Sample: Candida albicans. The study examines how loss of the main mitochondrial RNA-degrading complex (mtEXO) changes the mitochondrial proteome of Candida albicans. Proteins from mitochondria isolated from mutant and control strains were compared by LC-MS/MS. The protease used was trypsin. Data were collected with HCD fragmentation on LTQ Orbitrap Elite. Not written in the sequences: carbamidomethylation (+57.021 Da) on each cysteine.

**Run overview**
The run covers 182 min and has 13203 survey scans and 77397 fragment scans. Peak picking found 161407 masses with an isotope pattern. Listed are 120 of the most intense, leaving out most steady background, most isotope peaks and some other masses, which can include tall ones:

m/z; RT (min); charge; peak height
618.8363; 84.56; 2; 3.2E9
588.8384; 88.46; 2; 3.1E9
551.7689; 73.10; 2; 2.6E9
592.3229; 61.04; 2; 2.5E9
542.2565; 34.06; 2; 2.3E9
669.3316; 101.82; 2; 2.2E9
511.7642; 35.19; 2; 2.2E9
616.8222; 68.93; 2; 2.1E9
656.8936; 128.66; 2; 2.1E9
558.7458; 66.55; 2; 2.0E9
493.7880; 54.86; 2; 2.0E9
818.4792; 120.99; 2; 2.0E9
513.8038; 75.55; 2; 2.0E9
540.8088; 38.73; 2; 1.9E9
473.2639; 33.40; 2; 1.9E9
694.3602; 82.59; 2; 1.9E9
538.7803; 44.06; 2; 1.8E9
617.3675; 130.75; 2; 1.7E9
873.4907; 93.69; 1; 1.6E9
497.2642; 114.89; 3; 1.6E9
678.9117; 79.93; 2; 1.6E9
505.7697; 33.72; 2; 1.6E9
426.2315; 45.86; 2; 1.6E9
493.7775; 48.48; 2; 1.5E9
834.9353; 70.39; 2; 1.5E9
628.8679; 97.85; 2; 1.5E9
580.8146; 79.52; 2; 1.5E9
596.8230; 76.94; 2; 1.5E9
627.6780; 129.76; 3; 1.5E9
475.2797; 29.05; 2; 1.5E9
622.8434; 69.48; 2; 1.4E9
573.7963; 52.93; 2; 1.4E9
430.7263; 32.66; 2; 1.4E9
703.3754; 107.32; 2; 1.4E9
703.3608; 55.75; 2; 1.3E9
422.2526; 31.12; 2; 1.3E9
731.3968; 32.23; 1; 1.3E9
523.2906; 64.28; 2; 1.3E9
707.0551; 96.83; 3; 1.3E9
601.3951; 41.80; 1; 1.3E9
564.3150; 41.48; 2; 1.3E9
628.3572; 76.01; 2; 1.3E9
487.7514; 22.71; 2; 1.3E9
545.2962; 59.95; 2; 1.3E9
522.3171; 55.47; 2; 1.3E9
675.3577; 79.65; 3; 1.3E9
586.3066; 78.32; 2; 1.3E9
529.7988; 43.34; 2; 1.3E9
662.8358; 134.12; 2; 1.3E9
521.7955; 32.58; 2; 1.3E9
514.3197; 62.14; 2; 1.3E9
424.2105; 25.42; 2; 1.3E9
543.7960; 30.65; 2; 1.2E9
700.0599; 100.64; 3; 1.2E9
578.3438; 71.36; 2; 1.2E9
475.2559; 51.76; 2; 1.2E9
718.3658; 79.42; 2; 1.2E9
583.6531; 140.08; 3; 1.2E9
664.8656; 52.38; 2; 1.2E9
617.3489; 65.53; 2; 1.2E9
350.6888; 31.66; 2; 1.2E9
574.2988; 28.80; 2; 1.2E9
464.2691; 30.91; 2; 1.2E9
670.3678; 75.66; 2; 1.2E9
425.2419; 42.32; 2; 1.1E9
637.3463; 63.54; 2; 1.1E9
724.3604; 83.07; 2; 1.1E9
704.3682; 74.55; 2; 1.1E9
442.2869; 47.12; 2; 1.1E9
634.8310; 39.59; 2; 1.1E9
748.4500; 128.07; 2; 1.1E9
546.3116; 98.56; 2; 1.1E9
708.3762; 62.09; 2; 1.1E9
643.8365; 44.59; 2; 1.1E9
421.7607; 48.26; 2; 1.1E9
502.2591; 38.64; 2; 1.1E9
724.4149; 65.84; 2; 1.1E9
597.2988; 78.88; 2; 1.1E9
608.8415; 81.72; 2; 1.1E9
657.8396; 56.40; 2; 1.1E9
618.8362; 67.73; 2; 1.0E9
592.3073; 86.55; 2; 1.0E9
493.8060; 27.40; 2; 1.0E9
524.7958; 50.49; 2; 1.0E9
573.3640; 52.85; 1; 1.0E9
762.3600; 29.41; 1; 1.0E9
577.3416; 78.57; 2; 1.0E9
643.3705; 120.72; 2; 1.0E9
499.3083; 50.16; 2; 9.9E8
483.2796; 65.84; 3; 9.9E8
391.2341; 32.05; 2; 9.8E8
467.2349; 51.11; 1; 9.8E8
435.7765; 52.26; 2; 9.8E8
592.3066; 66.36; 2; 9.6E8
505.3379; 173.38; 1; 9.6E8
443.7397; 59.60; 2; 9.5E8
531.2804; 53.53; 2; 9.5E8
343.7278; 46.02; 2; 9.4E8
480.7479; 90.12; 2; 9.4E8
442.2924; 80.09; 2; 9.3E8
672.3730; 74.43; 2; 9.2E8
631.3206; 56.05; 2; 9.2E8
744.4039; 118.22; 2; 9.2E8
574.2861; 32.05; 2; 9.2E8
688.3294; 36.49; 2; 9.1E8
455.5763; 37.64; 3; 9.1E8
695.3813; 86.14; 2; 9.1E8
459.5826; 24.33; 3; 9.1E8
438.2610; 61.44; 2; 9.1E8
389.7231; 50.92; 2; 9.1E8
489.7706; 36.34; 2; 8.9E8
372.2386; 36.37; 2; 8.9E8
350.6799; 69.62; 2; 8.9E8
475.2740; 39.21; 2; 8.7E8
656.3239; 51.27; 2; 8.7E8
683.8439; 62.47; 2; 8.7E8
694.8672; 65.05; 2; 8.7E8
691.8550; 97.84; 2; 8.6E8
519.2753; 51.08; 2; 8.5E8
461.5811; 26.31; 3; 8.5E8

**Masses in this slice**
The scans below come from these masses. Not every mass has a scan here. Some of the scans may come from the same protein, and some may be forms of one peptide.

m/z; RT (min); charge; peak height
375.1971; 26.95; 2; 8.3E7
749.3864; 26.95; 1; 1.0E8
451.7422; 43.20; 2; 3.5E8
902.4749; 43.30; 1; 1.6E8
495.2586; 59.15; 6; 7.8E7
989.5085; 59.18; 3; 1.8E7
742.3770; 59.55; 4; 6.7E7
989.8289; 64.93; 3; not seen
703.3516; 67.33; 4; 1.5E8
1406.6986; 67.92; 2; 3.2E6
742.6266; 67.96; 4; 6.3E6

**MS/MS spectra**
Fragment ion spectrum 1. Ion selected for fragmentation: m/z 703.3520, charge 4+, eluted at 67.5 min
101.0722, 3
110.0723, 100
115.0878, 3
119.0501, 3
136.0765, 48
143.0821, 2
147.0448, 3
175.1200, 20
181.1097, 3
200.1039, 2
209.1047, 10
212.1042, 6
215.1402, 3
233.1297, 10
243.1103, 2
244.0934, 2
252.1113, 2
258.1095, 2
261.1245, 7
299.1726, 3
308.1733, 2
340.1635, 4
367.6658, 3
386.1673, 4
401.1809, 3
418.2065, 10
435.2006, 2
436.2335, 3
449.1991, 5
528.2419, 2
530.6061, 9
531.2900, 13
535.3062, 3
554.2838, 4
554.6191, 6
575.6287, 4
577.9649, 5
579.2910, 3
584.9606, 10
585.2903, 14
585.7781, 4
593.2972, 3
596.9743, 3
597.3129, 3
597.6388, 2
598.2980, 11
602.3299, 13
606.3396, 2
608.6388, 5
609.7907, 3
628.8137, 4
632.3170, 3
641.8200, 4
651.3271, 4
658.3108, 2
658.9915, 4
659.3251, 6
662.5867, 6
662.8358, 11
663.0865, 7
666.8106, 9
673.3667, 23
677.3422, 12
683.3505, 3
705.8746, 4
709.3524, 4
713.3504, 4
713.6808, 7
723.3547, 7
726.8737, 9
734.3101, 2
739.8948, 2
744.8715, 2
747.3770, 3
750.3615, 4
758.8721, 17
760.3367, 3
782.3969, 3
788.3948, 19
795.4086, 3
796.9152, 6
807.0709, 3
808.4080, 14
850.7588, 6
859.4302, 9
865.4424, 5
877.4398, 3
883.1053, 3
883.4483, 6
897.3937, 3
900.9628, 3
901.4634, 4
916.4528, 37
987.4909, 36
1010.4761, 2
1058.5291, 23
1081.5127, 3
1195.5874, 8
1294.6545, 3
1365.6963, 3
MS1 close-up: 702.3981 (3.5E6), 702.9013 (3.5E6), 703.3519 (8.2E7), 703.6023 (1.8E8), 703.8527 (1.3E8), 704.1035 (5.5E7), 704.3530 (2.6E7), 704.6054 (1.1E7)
Fragment assignments:
  175.1200 y1
  418.2065 y3
  531.2900 y4
  602.3299 y5
  673.3667 y6
  788.3948 y7
  859.4302 y8
  916.4528 y9
  987.4909 y10
  1058.5291 y11
  1195.5874 y12
  598.2980 y12^2
  1294.6545 y13
  1365.6963 y14
  683.3505 y14^2
  739.8948 y15^2
  796.9152 y16^2
  865.4424 y17^2
  900.9628 y18^2
  850.7588 y24^3
  883.1053 y25^3
  662.5867 y25^4
  261.1245 b2
  760.3367 b6
  897.3937 b7
  449.1991 b7^2
  1010.4761 b8
  1081.5127 b9
  609.7907 b10^2
  666.8106 b11^2
  723.3547 b12^2
  758.8721 b13^2
  808.4080 b14^2
  584.9606 b15^3
  608.6388 b16^3
  632.3170 b17^3
  651.3271 b18^3
  713.3504 b20^3
  401.1809 y3-17
  750.3615 b13-17^2
  233.1297 a2
  115.0878 int(AA-28)
  143.0821 int(AA)
  181.1097 int(AH-28)
  200.1039 int(AAG)
  209.1047 int(AH)
  212.1042 int(PN)
  243.1103 int(NQ)
  244.0934 int(QD)
  252.1113 int(HN)
  258.1095 int(QE)
  299.1726 int(NIA)
  308.1733 int(AVH)
  340.1635 int(PNQ)
  386.1673 int(QQE)
  436.2335 int(LAHN)
  101.0722 immonium Q
  110.0723 immonium H
  136.0765 immonium Y
  585.2903 b15^3 M+1
  662.8358 y25^4 M+1
  663.0865 y25^4 M+2
  713.6808 b20^3 M+1
  901.4634 y18^2 M+1
Hits: {"YPNQQEHLAHNIAVHAAGADAAIQDR": 0.99}

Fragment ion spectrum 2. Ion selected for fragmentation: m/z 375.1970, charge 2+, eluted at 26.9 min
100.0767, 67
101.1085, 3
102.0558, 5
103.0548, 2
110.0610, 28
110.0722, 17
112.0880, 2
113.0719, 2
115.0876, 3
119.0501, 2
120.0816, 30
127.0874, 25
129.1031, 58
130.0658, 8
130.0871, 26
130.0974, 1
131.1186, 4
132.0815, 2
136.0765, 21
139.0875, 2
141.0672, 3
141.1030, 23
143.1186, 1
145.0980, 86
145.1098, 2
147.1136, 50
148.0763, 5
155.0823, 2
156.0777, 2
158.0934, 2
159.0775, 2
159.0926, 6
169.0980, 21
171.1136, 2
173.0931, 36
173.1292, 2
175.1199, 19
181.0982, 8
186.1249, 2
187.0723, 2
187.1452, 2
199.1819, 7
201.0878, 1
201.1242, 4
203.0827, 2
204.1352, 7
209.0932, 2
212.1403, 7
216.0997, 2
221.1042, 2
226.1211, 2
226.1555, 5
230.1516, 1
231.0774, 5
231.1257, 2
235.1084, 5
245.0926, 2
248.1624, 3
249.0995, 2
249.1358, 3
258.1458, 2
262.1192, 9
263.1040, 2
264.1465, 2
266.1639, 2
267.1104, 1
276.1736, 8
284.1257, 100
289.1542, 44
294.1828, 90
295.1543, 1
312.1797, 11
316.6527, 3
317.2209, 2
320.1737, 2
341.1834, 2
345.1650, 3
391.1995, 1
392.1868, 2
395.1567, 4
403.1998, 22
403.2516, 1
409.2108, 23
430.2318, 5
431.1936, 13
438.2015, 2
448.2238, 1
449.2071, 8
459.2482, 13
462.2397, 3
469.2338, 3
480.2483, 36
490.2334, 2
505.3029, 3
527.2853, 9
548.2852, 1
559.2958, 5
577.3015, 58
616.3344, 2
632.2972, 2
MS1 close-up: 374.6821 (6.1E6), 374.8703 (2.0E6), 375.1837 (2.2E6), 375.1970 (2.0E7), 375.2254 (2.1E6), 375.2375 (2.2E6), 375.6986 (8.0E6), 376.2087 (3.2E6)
Fragment assignments:
  147.1136 y1
  294.1828 y2
  409.2108 y3
  480.2483 y4
  577.3015 y5
  289.1542 y5^2
  173.0931 b2
  341.1834 b4
  129.1031 y1-18
  130.0871 y1-17
  276.1736 y2-18
  391.1995 y3-18
  392.1868 y3-17
  462.2397 y4-18
  559.2958 y5-18
  155.0823 b2-18
  438.2015 b5-18
  145.0980 a2
  141.1030 int(PA-28)
  159.0775 int(AD-28)
  169.0980 int(PA)
  187.0723 int(AD)
  235.1084 int(DF-28)
  263.1040 int(DF)
  284.1257 int(PAD)
  431.1936 int(PADF)
  101.1085 immonium K
  120.0816 immonium F
Hits: {"ATPADFK": 0.98}

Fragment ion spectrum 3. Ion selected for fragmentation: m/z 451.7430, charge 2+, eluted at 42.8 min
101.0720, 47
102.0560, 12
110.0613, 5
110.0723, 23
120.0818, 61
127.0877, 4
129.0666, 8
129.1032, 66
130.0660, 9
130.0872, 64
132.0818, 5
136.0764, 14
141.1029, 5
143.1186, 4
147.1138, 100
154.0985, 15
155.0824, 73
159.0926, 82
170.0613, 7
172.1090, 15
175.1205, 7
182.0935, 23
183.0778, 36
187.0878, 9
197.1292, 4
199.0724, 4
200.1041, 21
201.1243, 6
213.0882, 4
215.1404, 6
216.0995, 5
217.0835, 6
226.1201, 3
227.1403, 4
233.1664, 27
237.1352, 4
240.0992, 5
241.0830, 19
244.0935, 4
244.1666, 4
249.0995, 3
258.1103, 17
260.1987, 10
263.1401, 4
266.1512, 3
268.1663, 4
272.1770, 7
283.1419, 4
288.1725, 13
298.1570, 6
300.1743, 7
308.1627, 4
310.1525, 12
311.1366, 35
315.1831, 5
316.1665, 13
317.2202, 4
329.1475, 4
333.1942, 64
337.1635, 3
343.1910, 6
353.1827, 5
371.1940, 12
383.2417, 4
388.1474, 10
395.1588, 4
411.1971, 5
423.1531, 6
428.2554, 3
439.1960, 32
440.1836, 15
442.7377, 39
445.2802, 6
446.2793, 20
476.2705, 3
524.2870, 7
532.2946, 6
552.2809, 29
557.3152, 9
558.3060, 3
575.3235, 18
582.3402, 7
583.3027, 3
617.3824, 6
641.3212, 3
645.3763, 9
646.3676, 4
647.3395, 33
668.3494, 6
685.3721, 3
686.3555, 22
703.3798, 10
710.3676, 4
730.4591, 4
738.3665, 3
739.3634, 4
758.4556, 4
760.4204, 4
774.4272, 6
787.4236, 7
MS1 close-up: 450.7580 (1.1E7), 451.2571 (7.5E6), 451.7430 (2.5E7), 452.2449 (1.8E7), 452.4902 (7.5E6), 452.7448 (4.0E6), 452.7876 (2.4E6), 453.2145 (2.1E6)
Fragment assignments:
  147.1138 y1
  333.1942 y2
  446.2793 y3
  575.3235 y4
  703.3798 y5
  200.1041 b2
  129.1032 y1-18
  130.0872 y1-17
  315.1831 y2-18
  316.1665 y2-17
  557.3152 y4-18
  685.3721 y5-18
  686.3555 y5-17
  343.1910 y5-18^2
  182.0935 b2-18
  183.0778 b2-17
  310.1525 b3-18
  311.1366 b3-17
  439.1960 b4-18
  440.1836 b4-17
  552.2809 b5-18
  738.3665 b6-18
  101.0720 a1
  172.1090 a2
  442.7377 p-18^2
  240.0992 int(QE-18)
  258.1103 int(QE)
  272.1770 int(LW-28)
  300.1743 int(LW)
  329.1475 int(AQE)
  353.1827 int(QEL-18)
  371.1940 int(QEL)
  102.0560 immonium E
  159.0926 immonium W
Hits: {"QAQELWK": 0.99}

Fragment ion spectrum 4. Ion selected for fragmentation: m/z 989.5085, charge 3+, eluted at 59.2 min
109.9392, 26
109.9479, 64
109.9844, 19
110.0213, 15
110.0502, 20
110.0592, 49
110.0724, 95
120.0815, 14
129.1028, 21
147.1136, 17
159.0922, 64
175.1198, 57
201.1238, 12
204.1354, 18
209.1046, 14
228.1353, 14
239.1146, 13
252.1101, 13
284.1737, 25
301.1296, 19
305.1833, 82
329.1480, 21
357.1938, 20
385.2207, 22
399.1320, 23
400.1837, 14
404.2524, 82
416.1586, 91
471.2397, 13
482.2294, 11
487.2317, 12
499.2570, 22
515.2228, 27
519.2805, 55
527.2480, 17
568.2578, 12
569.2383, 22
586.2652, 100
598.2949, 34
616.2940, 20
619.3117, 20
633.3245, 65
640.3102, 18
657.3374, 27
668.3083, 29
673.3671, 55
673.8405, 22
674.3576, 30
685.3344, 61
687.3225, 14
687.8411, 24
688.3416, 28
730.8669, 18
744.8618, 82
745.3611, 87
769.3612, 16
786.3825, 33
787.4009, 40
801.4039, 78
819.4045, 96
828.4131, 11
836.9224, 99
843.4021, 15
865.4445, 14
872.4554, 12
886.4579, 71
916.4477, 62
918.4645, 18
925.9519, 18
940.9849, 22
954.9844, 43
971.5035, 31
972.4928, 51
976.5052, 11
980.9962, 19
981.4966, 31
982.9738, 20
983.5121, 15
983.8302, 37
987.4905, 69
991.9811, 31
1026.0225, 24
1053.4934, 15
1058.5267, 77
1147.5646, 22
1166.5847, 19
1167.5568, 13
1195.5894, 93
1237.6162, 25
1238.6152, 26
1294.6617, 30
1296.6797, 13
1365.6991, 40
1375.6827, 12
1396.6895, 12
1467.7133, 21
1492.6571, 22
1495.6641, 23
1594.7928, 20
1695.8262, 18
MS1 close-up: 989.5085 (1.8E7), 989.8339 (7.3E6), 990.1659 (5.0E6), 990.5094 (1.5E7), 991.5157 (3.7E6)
Relative to scan 1, this peptide measures about 156.12 Da heavier. The peaks in common include that scan's y9, y10, y11, y12, y12^2, y13, y14 and y17^2. Shifted by that mass, divided by the ion's charge: scan 1's b7^2 to 527.2480 (b8^2 here), b8 to 1166.5847 (b9 here), b9 to 1237.6162 (b10 here), b10^2 to 687.8411 (b11^2 here), b11^2 to 744.8618 (b12^2 here).
Fragment assignments:
  175.1198 y1
  673.3671 y6
  916.4477 y9
  987.4905 y10
  1058.5267 y11
  1195.5894 y12
  598.2949 y12^2
  1294.6617 y13
  1365.6991 y14
  865.4445 y17^2
  1053.4934 b8
  527.2480 b8^2
  1166.5847 b9
  1237.6162 b10
  619.3117 b10^2
  687.8411 b11^2
  744.8618 b12^2
  801.4039 b13^2
  836.9224 b14^2
  886.4579 b15^2
  954.9844 b16^2
  1026.0225 b18^2
  1147.5646 b21^2
  1396.6895 b26^2
  828.4131 b14-17^2
  981.4966 b17-18^2
  983.8302 p-17^3
  329.1480 int(ADAA)
  110.0724 immonium H
  688.3416 b11^2 M+1
  745.3611 b12^2 M+1
  1238.6152 b10 M+1
Hits: {"RYPNQQEHLAHNIAVHAAGADAAIQDR": 0.90}

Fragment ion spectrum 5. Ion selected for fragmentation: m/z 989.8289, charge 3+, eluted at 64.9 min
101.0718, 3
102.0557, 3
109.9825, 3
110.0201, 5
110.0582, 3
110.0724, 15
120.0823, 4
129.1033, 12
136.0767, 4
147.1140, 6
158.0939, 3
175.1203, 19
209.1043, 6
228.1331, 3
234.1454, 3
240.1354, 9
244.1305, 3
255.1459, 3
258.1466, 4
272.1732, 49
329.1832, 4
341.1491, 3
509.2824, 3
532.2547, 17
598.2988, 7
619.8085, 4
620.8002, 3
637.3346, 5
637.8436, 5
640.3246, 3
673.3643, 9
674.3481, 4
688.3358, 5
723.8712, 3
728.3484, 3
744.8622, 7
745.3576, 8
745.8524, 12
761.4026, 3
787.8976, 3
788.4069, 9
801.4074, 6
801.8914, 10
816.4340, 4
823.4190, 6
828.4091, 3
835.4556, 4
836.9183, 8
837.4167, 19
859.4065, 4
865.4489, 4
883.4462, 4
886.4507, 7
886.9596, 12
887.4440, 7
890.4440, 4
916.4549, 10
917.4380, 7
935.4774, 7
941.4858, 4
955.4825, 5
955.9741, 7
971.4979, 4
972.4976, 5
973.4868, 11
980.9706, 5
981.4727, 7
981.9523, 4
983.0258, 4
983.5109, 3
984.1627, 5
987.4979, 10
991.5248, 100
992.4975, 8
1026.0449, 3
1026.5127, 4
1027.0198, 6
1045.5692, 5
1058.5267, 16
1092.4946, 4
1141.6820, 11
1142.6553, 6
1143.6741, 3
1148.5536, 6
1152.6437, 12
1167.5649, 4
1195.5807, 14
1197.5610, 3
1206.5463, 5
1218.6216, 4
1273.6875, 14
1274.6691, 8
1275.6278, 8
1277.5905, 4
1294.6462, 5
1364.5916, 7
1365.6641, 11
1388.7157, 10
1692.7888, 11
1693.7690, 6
Against scan 4, the neutral mass is about 0.96 Da heavier. The peaks in common include scan 4's y6, y9, y10, y11, y12, y12^2, y13 and y17^2. Moved by the same mass, divided by the ion's charge: that scan's b9 to 1167.5649, b11^2 to 688.3358, b12^2 to 745.3576, b13^2 to 801.8914, b14^2 to 837.4167.
Fragment assignments:
  175.1203 y1
  673.3643 y6
  916.4549 y9
  987.4979 y10
  1058.5267 y11
  1195.5807 y12
  598.2988 y12^2
  1294.6462 y13
  865.4489 y17^2
  1026.0449 y20^2
  1218.6216 y23^2
  883.4462 y25^3
  532.2547 b4
  1167.5649 b9
  619.8085 b10^2
  688.3358 b11^2
  745.3576 b12^2
  801.8914 b13^2
  837.4167 b14^2
  886.9596 b15^2
  955.4825 b16^2
  1026.5127 b18^2
  1275.6278 b24^2
  158.0939 y1-17
  674.3481 y14-18^2
  787.8976 y16-18^2
  788.4069 y16-17^2
  828.4091 b14-18^2
  984.1627 p-17^3
  341.1491 int(PN[Deamidated]Q)
  101.0718 immonium Q
  102.0557 immonium E
  110.0724 immonium H
  136.0767 immonium Y
  745.8524 b12^2 M+1
  1027.0198 b18^2 M+1
Hits: {"RYPN[Deamidated]QQEHLAHNIAVHAAGADAAIQDR": 0.90}

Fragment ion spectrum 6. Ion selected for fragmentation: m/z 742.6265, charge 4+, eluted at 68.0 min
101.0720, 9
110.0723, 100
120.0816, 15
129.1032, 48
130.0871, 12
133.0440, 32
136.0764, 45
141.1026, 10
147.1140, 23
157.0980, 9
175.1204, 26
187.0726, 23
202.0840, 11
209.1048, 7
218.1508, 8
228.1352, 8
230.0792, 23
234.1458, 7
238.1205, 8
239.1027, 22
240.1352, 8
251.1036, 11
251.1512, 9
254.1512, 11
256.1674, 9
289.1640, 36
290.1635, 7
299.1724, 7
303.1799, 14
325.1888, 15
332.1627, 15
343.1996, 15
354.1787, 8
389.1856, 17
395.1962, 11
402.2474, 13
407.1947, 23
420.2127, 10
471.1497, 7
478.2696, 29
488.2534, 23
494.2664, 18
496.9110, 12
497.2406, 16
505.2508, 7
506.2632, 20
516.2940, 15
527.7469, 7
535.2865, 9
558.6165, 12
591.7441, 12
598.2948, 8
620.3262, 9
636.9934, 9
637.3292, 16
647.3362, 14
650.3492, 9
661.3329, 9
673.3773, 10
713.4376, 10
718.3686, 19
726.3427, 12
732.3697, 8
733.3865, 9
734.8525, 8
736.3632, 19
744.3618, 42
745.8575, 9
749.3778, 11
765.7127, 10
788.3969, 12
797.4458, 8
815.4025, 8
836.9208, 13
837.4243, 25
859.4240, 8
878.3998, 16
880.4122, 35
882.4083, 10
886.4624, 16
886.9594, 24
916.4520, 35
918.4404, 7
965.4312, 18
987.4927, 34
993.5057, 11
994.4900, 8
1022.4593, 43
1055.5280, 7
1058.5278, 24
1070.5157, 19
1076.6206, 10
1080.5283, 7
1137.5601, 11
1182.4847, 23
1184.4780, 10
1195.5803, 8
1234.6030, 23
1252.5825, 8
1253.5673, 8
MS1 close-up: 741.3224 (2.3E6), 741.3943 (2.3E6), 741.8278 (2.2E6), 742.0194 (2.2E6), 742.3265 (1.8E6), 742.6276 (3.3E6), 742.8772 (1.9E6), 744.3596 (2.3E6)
Fragment assignments:
  175.1204 y1
  788.3969 y7
  859.4240 y8
  916.4520 y9
  987.4927 y10
  1058.5278 y11
  1195.5803 y12
  598.2948 y12^2
  496.9110 b12^3
  836.9208 b14^2
  886.4624 b15^2
  636.9934 b16^3
  256.1674 int(AAI)
  299.1724 int(NIA)
  101.0720 immonium Q
  110.0723 immonium H
  136.0764 immonium Y
  497.2406 b12^3 M+1
  637.3292 b16^3 M+1
  837.4243 b14^2 M+1
  886.9594 b15^2 M+1
Hits: {"RYPNQQEHLAHNIAVHAAGADAAIQDR at M+1": 0.70, "RYPN[Deamidated]QQEHLAHNIAVHAAGADAAIQDR": 0.10}
Deamidation and a 13C precursor both add about 1 Da.

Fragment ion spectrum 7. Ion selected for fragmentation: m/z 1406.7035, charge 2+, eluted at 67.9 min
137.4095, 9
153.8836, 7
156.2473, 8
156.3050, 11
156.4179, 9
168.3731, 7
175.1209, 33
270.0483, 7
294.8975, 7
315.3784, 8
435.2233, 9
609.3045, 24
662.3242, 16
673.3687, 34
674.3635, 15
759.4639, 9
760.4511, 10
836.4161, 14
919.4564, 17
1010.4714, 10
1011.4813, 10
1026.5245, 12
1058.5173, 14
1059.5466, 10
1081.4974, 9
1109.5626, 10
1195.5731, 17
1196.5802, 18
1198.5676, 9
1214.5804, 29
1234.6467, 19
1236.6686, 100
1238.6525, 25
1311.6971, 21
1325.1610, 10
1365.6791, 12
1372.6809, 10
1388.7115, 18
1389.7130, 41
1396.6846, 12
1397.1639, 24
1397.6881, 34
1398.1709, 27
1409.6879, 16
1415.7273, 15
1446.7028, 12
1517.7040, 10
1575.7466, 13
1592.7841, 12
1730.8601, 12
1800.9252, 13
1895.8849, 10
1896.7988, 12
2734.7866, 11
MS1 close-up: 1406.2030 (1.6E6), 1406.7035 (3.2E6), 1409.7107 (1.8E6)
Fragment assignments:
  175.1209 y1
  673.3687 y6
  1058.5173 y11
  1195.5731 y12
  1365.6791 y14
  1730.8601 y17
  1026.5245 y20^2
  1010.4714 b8
  1081.4974 b9
  1446.7028 b12
  1517.7040 b13
  1895.8849 b17
  1397.1639 p-18^2
  1397.6881 p-17^2
  1011.4813 b8 M+1
  1196.5802 y12 M+1
Hits: {"YPNQQEHLAHN[Deamidated]IAVHAAGADAAIQDR at M+1": 0.50, "YPNQQEHLAHNIAVHAAGADAAIQDR at M+2": 0.40}
Deamidation and a 13C precursor both add about 1 Da.

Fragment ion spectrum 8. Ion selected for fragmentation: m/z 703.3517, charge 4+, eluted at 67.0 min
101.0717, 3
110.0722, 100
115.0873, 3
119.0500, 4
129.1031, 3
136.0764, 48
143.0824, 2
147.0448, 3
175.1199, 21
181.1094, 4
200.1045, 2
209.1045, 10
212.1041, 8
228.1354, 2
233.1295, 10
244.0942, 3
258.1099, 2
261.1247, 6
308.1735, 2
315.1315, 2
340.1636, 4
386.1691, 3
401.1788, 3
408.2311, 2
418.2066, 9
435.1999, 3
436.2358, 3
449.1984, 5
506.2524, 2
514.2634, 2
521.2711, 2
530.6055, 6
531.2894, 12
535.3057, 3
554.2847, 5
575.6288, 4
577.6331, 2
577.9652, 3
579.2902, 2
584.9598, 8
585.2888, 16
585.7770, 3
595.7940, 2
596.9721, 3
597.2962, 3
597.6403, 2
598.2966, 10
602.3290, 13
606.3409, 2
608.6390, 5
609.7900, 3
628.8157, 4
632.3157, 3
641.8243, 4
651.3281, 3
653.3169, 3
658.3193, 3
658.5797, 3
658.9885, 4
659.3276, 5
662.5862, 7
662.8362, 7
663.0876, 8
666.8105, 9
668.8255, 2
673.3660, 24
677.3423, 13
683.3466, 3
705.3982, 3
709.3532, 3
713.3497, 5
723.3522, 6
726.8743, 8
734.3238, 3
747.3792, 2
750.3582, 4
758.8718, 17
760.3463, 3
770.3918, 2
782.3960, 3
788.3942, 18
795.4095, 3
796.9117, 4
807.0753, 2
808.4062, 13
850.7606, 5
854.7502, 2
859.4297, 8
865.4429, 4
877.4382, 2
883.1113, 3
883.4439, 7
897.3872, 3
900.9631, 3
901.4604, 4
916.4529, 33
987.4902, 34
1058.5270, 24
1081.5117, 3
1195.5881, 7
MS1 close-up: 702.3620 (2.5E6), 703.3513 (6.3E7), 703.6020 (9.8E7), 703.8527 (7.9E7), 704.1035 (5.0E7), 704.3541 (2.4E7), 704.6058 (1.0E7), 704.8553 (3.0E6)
Same precursor as scan 1. Recurring here: that scan's y12^2, y14^2, y16^2, y17^2, y18^2, y24^3, y25^3 and y25^4.
Fragment assignments:
  175.1199 y1
  418.2066 y3
  531.2894 y4
  602.3290 y5
  673.3660 y6
  788.3942 y7
  859.4297 y8
  916.4529 y9
  987.4902 y10
  1058.5270 y11
  1195.5881 y12
  598.2966 y12^2
  683.3466 y14^2
  796.9117 y16^2
  865.4429 y17^2
  900.9631 y18^2
  850.7606 y24^3
  883.1113 y25^3
  662.5862 y25^4
  261.1247 b2
  897.3872 b7
  449.1984 b7^2
  1081.5117 b9
  609.7900 b10^2
  666.8105 b11^2
  723.3522 b12^2
  758.8718 b13^2
  506.2524 b13^3
  808.4062 b14^2
  584.9598 b15^3
  608.6390 b16^3
  632.3157 b17^3
  651.3281 b18^3
  713.3497 b20^3
  401.1788 y3-17
  514.2634 y4-17
  750.3582 b13-17^2
  233.1295 a2
  115.0873 int(AA-28)
  143.0824 int(AA)
  181.1094 int(AH-28)
  200.1045 int(AAG)
  209.1045 int(AH)
  212.1041 int(PN)
  228.1354 int(NI)
  244.0942 int(QD)
  258.1099 int(QE)
  308.1735 int(AVH)
  315.1315 int(AGAD)
  340.1636 int(PNQ)
  386.1691 int(QQE)
  436.2358 int(LAHN)
  734.3238 int(PNQQEH)
  101.0717 immonium Q
  110.0722 immonium H
  136.0764 immonium Y
  585.2888 b15^3 M+1
  662.8362 y25^4 M+1
  663.0876 y25^4 M+2
  883.4439 y25^3 M+1
  901.4604 y18^2 M+1
Hits: {"YPNQQEHLAHNIAVHAAGADAAIQDR": 0.99}

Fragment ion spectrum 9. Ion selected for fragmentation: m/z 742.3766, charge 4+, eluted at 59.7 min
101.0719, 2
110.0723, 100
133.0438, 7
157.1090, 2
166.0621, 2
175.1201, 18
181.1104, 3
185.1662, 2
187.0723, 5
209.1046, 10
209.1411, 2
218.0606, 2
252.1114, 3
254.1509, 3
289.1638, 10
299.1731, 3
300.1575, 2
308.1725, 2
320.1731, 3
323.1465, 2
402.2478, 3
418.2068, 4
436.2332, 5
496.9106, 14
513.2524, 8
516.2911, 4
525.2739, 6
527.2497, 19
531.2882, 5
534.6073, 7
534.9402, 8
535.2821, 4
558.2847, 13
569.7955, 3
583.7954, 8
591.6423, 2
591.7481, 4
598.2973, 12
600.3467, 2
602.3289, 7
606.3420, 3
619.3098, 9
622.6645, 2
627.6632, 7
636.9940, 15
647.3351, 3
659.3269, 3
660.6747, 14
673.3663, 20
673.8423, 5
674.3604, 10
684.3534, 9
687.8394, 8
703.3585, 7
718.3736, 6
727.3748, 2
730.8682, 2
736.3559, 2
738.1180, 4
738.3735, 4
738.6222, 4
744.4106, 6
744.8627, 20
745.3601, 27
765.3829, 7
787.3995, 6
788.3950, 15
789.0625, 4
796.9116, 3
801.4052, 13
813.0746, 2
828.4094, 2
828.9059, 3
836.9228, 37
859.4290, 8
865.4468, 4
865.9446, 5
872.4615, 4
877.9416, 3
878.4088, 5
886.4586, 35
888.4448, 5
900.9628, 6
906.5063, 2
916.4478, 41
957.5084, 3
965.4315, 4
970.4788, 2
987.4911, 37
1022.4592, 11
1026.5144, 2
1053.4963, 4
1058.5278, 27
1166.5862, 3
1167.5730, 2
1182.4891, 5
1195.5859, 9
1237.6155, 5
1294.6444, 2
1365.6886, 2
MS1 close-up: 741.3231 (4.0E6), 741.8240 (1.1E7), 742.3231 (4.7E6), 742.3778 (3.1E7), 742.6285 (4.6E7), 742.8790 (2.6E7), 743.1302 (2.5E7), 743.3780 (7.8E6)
The same neutral mass as scan 4, in a different charge state. Shared peaks include scan 4's y6, y9, y10, y11, y12, y12^2, y14 and y17^2.
Fragment assignments:
  175.1201 y1
  418.2068 y3
  531.2882 y4
  602.3289 y5
  673.3663 y6
  788.3950 y7
  859.4290 y8
  916.4478 y9
  987.4911 y10
  1058.5278 y11
  1195.5859 y12
  598.2973 y12^2
  1365.6886 y14
  796.9116 y16^2
  865.4468 y17^2
  900.9628 y18^2
  957.5084 y19^2
  727.3748 y21^3
  320.1731 b2
  659.3269 b5
  1053.4963 b8
  527.2497 b8^2
  1166.5862 b9
  583.7954 b9^2
  1237.6155 b10
  619.3098 b10^2
  687.8394 b11^2
  744.8627 b12^2
  496.9106 b12^3
  801.4052 b13^2
  534.6073 b13^3
  836.9228 b14^2
  558.2847 b14^3
  886.4586 b15^2
  636.9940 b16^3
  660.6747 b17^3
  684.3534 b18^3
  703.3585 b19^3
  765.3829 b21^3
  789.0625 b22^3
  157.1090 y1-18
  736.3559 b12-17^2
  828.4094 b14-17^2
  877.9416 b15-17^2
  738.1180 p-17^4
  181.1104 int(AH-28)
  187.0723 int(AD)
  209.1046 int(AH)
  252.1114 int(HN)
  299.1731 int(NIA)
  308.1725 int(AVH)
  323.1465 int(AHN)
  436.2332 int(LAHN)
  101.0719 immonium Q
  110.0723 immonium H
  534.9402 b13^3 M+1
  738.3735 p-17^4 M+1
  738.6222 p-17^4 M+2
  745.3601 b12^2 M+1
  828.9059 b14-17^2 M+1
  865.9446 y17^2 M+1
Hits: {"RYPNQQEHLAHNIAVHAAGADAAIQDR": 0.99}

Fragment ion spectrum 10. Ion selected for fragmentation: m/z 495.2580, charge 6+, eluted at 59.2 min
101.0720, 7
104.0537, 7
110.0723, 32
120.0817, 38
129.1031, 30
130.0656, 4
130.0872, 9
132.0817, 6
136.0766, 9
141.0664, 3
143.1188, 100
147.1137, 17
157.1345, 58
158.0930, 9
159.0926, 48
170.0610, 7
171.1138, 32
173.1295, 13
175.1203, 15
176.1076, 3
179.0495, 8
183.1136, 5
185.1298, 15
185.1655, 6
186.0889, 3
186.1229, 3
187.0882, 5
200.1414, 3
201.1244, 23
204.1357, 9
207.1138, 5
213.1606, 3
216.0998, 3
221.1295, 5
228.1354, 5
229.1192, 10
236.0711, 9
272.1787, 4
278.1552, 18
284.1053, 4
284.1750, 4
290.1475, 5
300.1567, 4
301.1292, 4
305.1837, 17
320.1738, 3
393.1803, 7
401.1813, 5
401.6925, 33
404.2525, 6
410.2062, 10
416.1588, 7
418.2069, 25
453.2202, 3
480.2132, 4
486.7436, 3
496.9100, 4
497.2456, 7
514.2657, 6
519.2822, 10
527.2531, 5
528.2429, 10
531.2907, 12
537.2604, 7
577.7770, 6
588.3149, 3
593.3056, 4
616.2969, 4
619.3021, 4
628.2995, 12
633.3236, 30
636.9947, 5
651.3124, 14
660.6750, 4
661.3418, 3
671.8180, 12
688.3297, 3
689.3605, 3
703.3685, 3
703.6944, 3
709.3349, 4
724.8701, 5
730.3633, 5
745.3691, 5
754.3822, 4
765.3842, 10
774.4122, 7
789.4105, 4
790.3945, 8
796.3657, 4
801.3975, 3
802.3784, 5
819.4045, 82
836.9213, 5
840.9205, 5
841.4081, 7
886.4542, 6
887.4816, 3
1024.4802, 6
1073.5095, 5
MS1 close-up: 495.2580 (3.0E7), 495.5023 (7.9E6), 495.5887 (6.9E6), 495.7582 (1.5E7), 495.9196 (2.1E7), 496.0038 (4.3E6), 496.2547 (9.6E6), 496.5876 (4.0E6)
Same neutral mass as scan 4, at another charge and at about the same time. Recurring here: that scan's b8^2, b10^2, b13^2, b14^2, b15^2 and y1.
Fragment assignments:
  175.1203 y1
  290.1475 y2
  418.2069 y3
  531.2907 y4
  320.1738 b2
  527.2531 b8^2
  619.3021 b10^2
  496.9100 b12^3
  801.3975 b13^2
  836.9213 b14^2
  886.4542 b15^2
  636.9947 b16^3
  660.6750 b17^3
  703.3685 b19^3
  765.3842 b21^3
  158.0930 y1-17
  401.1813 y3-17
  514.2657 y4-17
  101.0720 immonium Q
  110.0723 immonium H
  136.0766 immonium Y
  497.2456 b12^3 M+1
Hits: {"RYPNQQEHLAHNIAVHAAGADAAIQDR": 0.90}

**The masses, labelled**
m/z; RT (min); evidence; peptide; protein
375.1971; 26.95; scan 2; ATPADFK; CAT1
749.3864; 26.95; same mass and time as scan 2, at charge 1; ATPADFK; CAT1
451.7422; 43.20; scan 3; QAQELWK; CAT1
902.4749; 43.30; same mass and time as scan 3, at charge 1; QAQELWK; CAT1
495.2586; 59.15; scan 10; RYPNQQEHLAHNIAVHAAGADAAIQDR; CAT1
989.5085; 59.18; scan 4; RYPNQQEHLAHNIAVHAAGADAAIQDR; CAT1
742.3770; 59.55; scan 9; RYPNQQEHLAHNIAVHAAGADAAIQDR; CAT1
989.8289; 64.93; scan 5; RYPN[Deamidated]QQEHLAHNIAVHAAGADAAIQDR; CAT1
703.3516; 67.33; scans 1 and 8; YPNQQEHLAHNIAVHAAGADAAIQDR; CAT1
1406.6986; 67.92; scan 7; YPNQQEHLAHN[Deamidated]IAVHAAGADAAIQDR at M+1 (uncertain); CAT1
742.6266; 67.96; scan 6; RYPNQQEHLAHNIAVHAAGADAAIQDR at M+1 (uncertain); CAT1, if the peptide is right

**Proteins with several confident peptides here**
- Scans 1, 2, 3, 4, 5, 7, 8, 9 and 10: 4 peptides of Peroxisomal catalase (CAT1, O13289). These scans cover residues 415-428 and 432-458 of its 485 residues. Scan 6 may belong here too.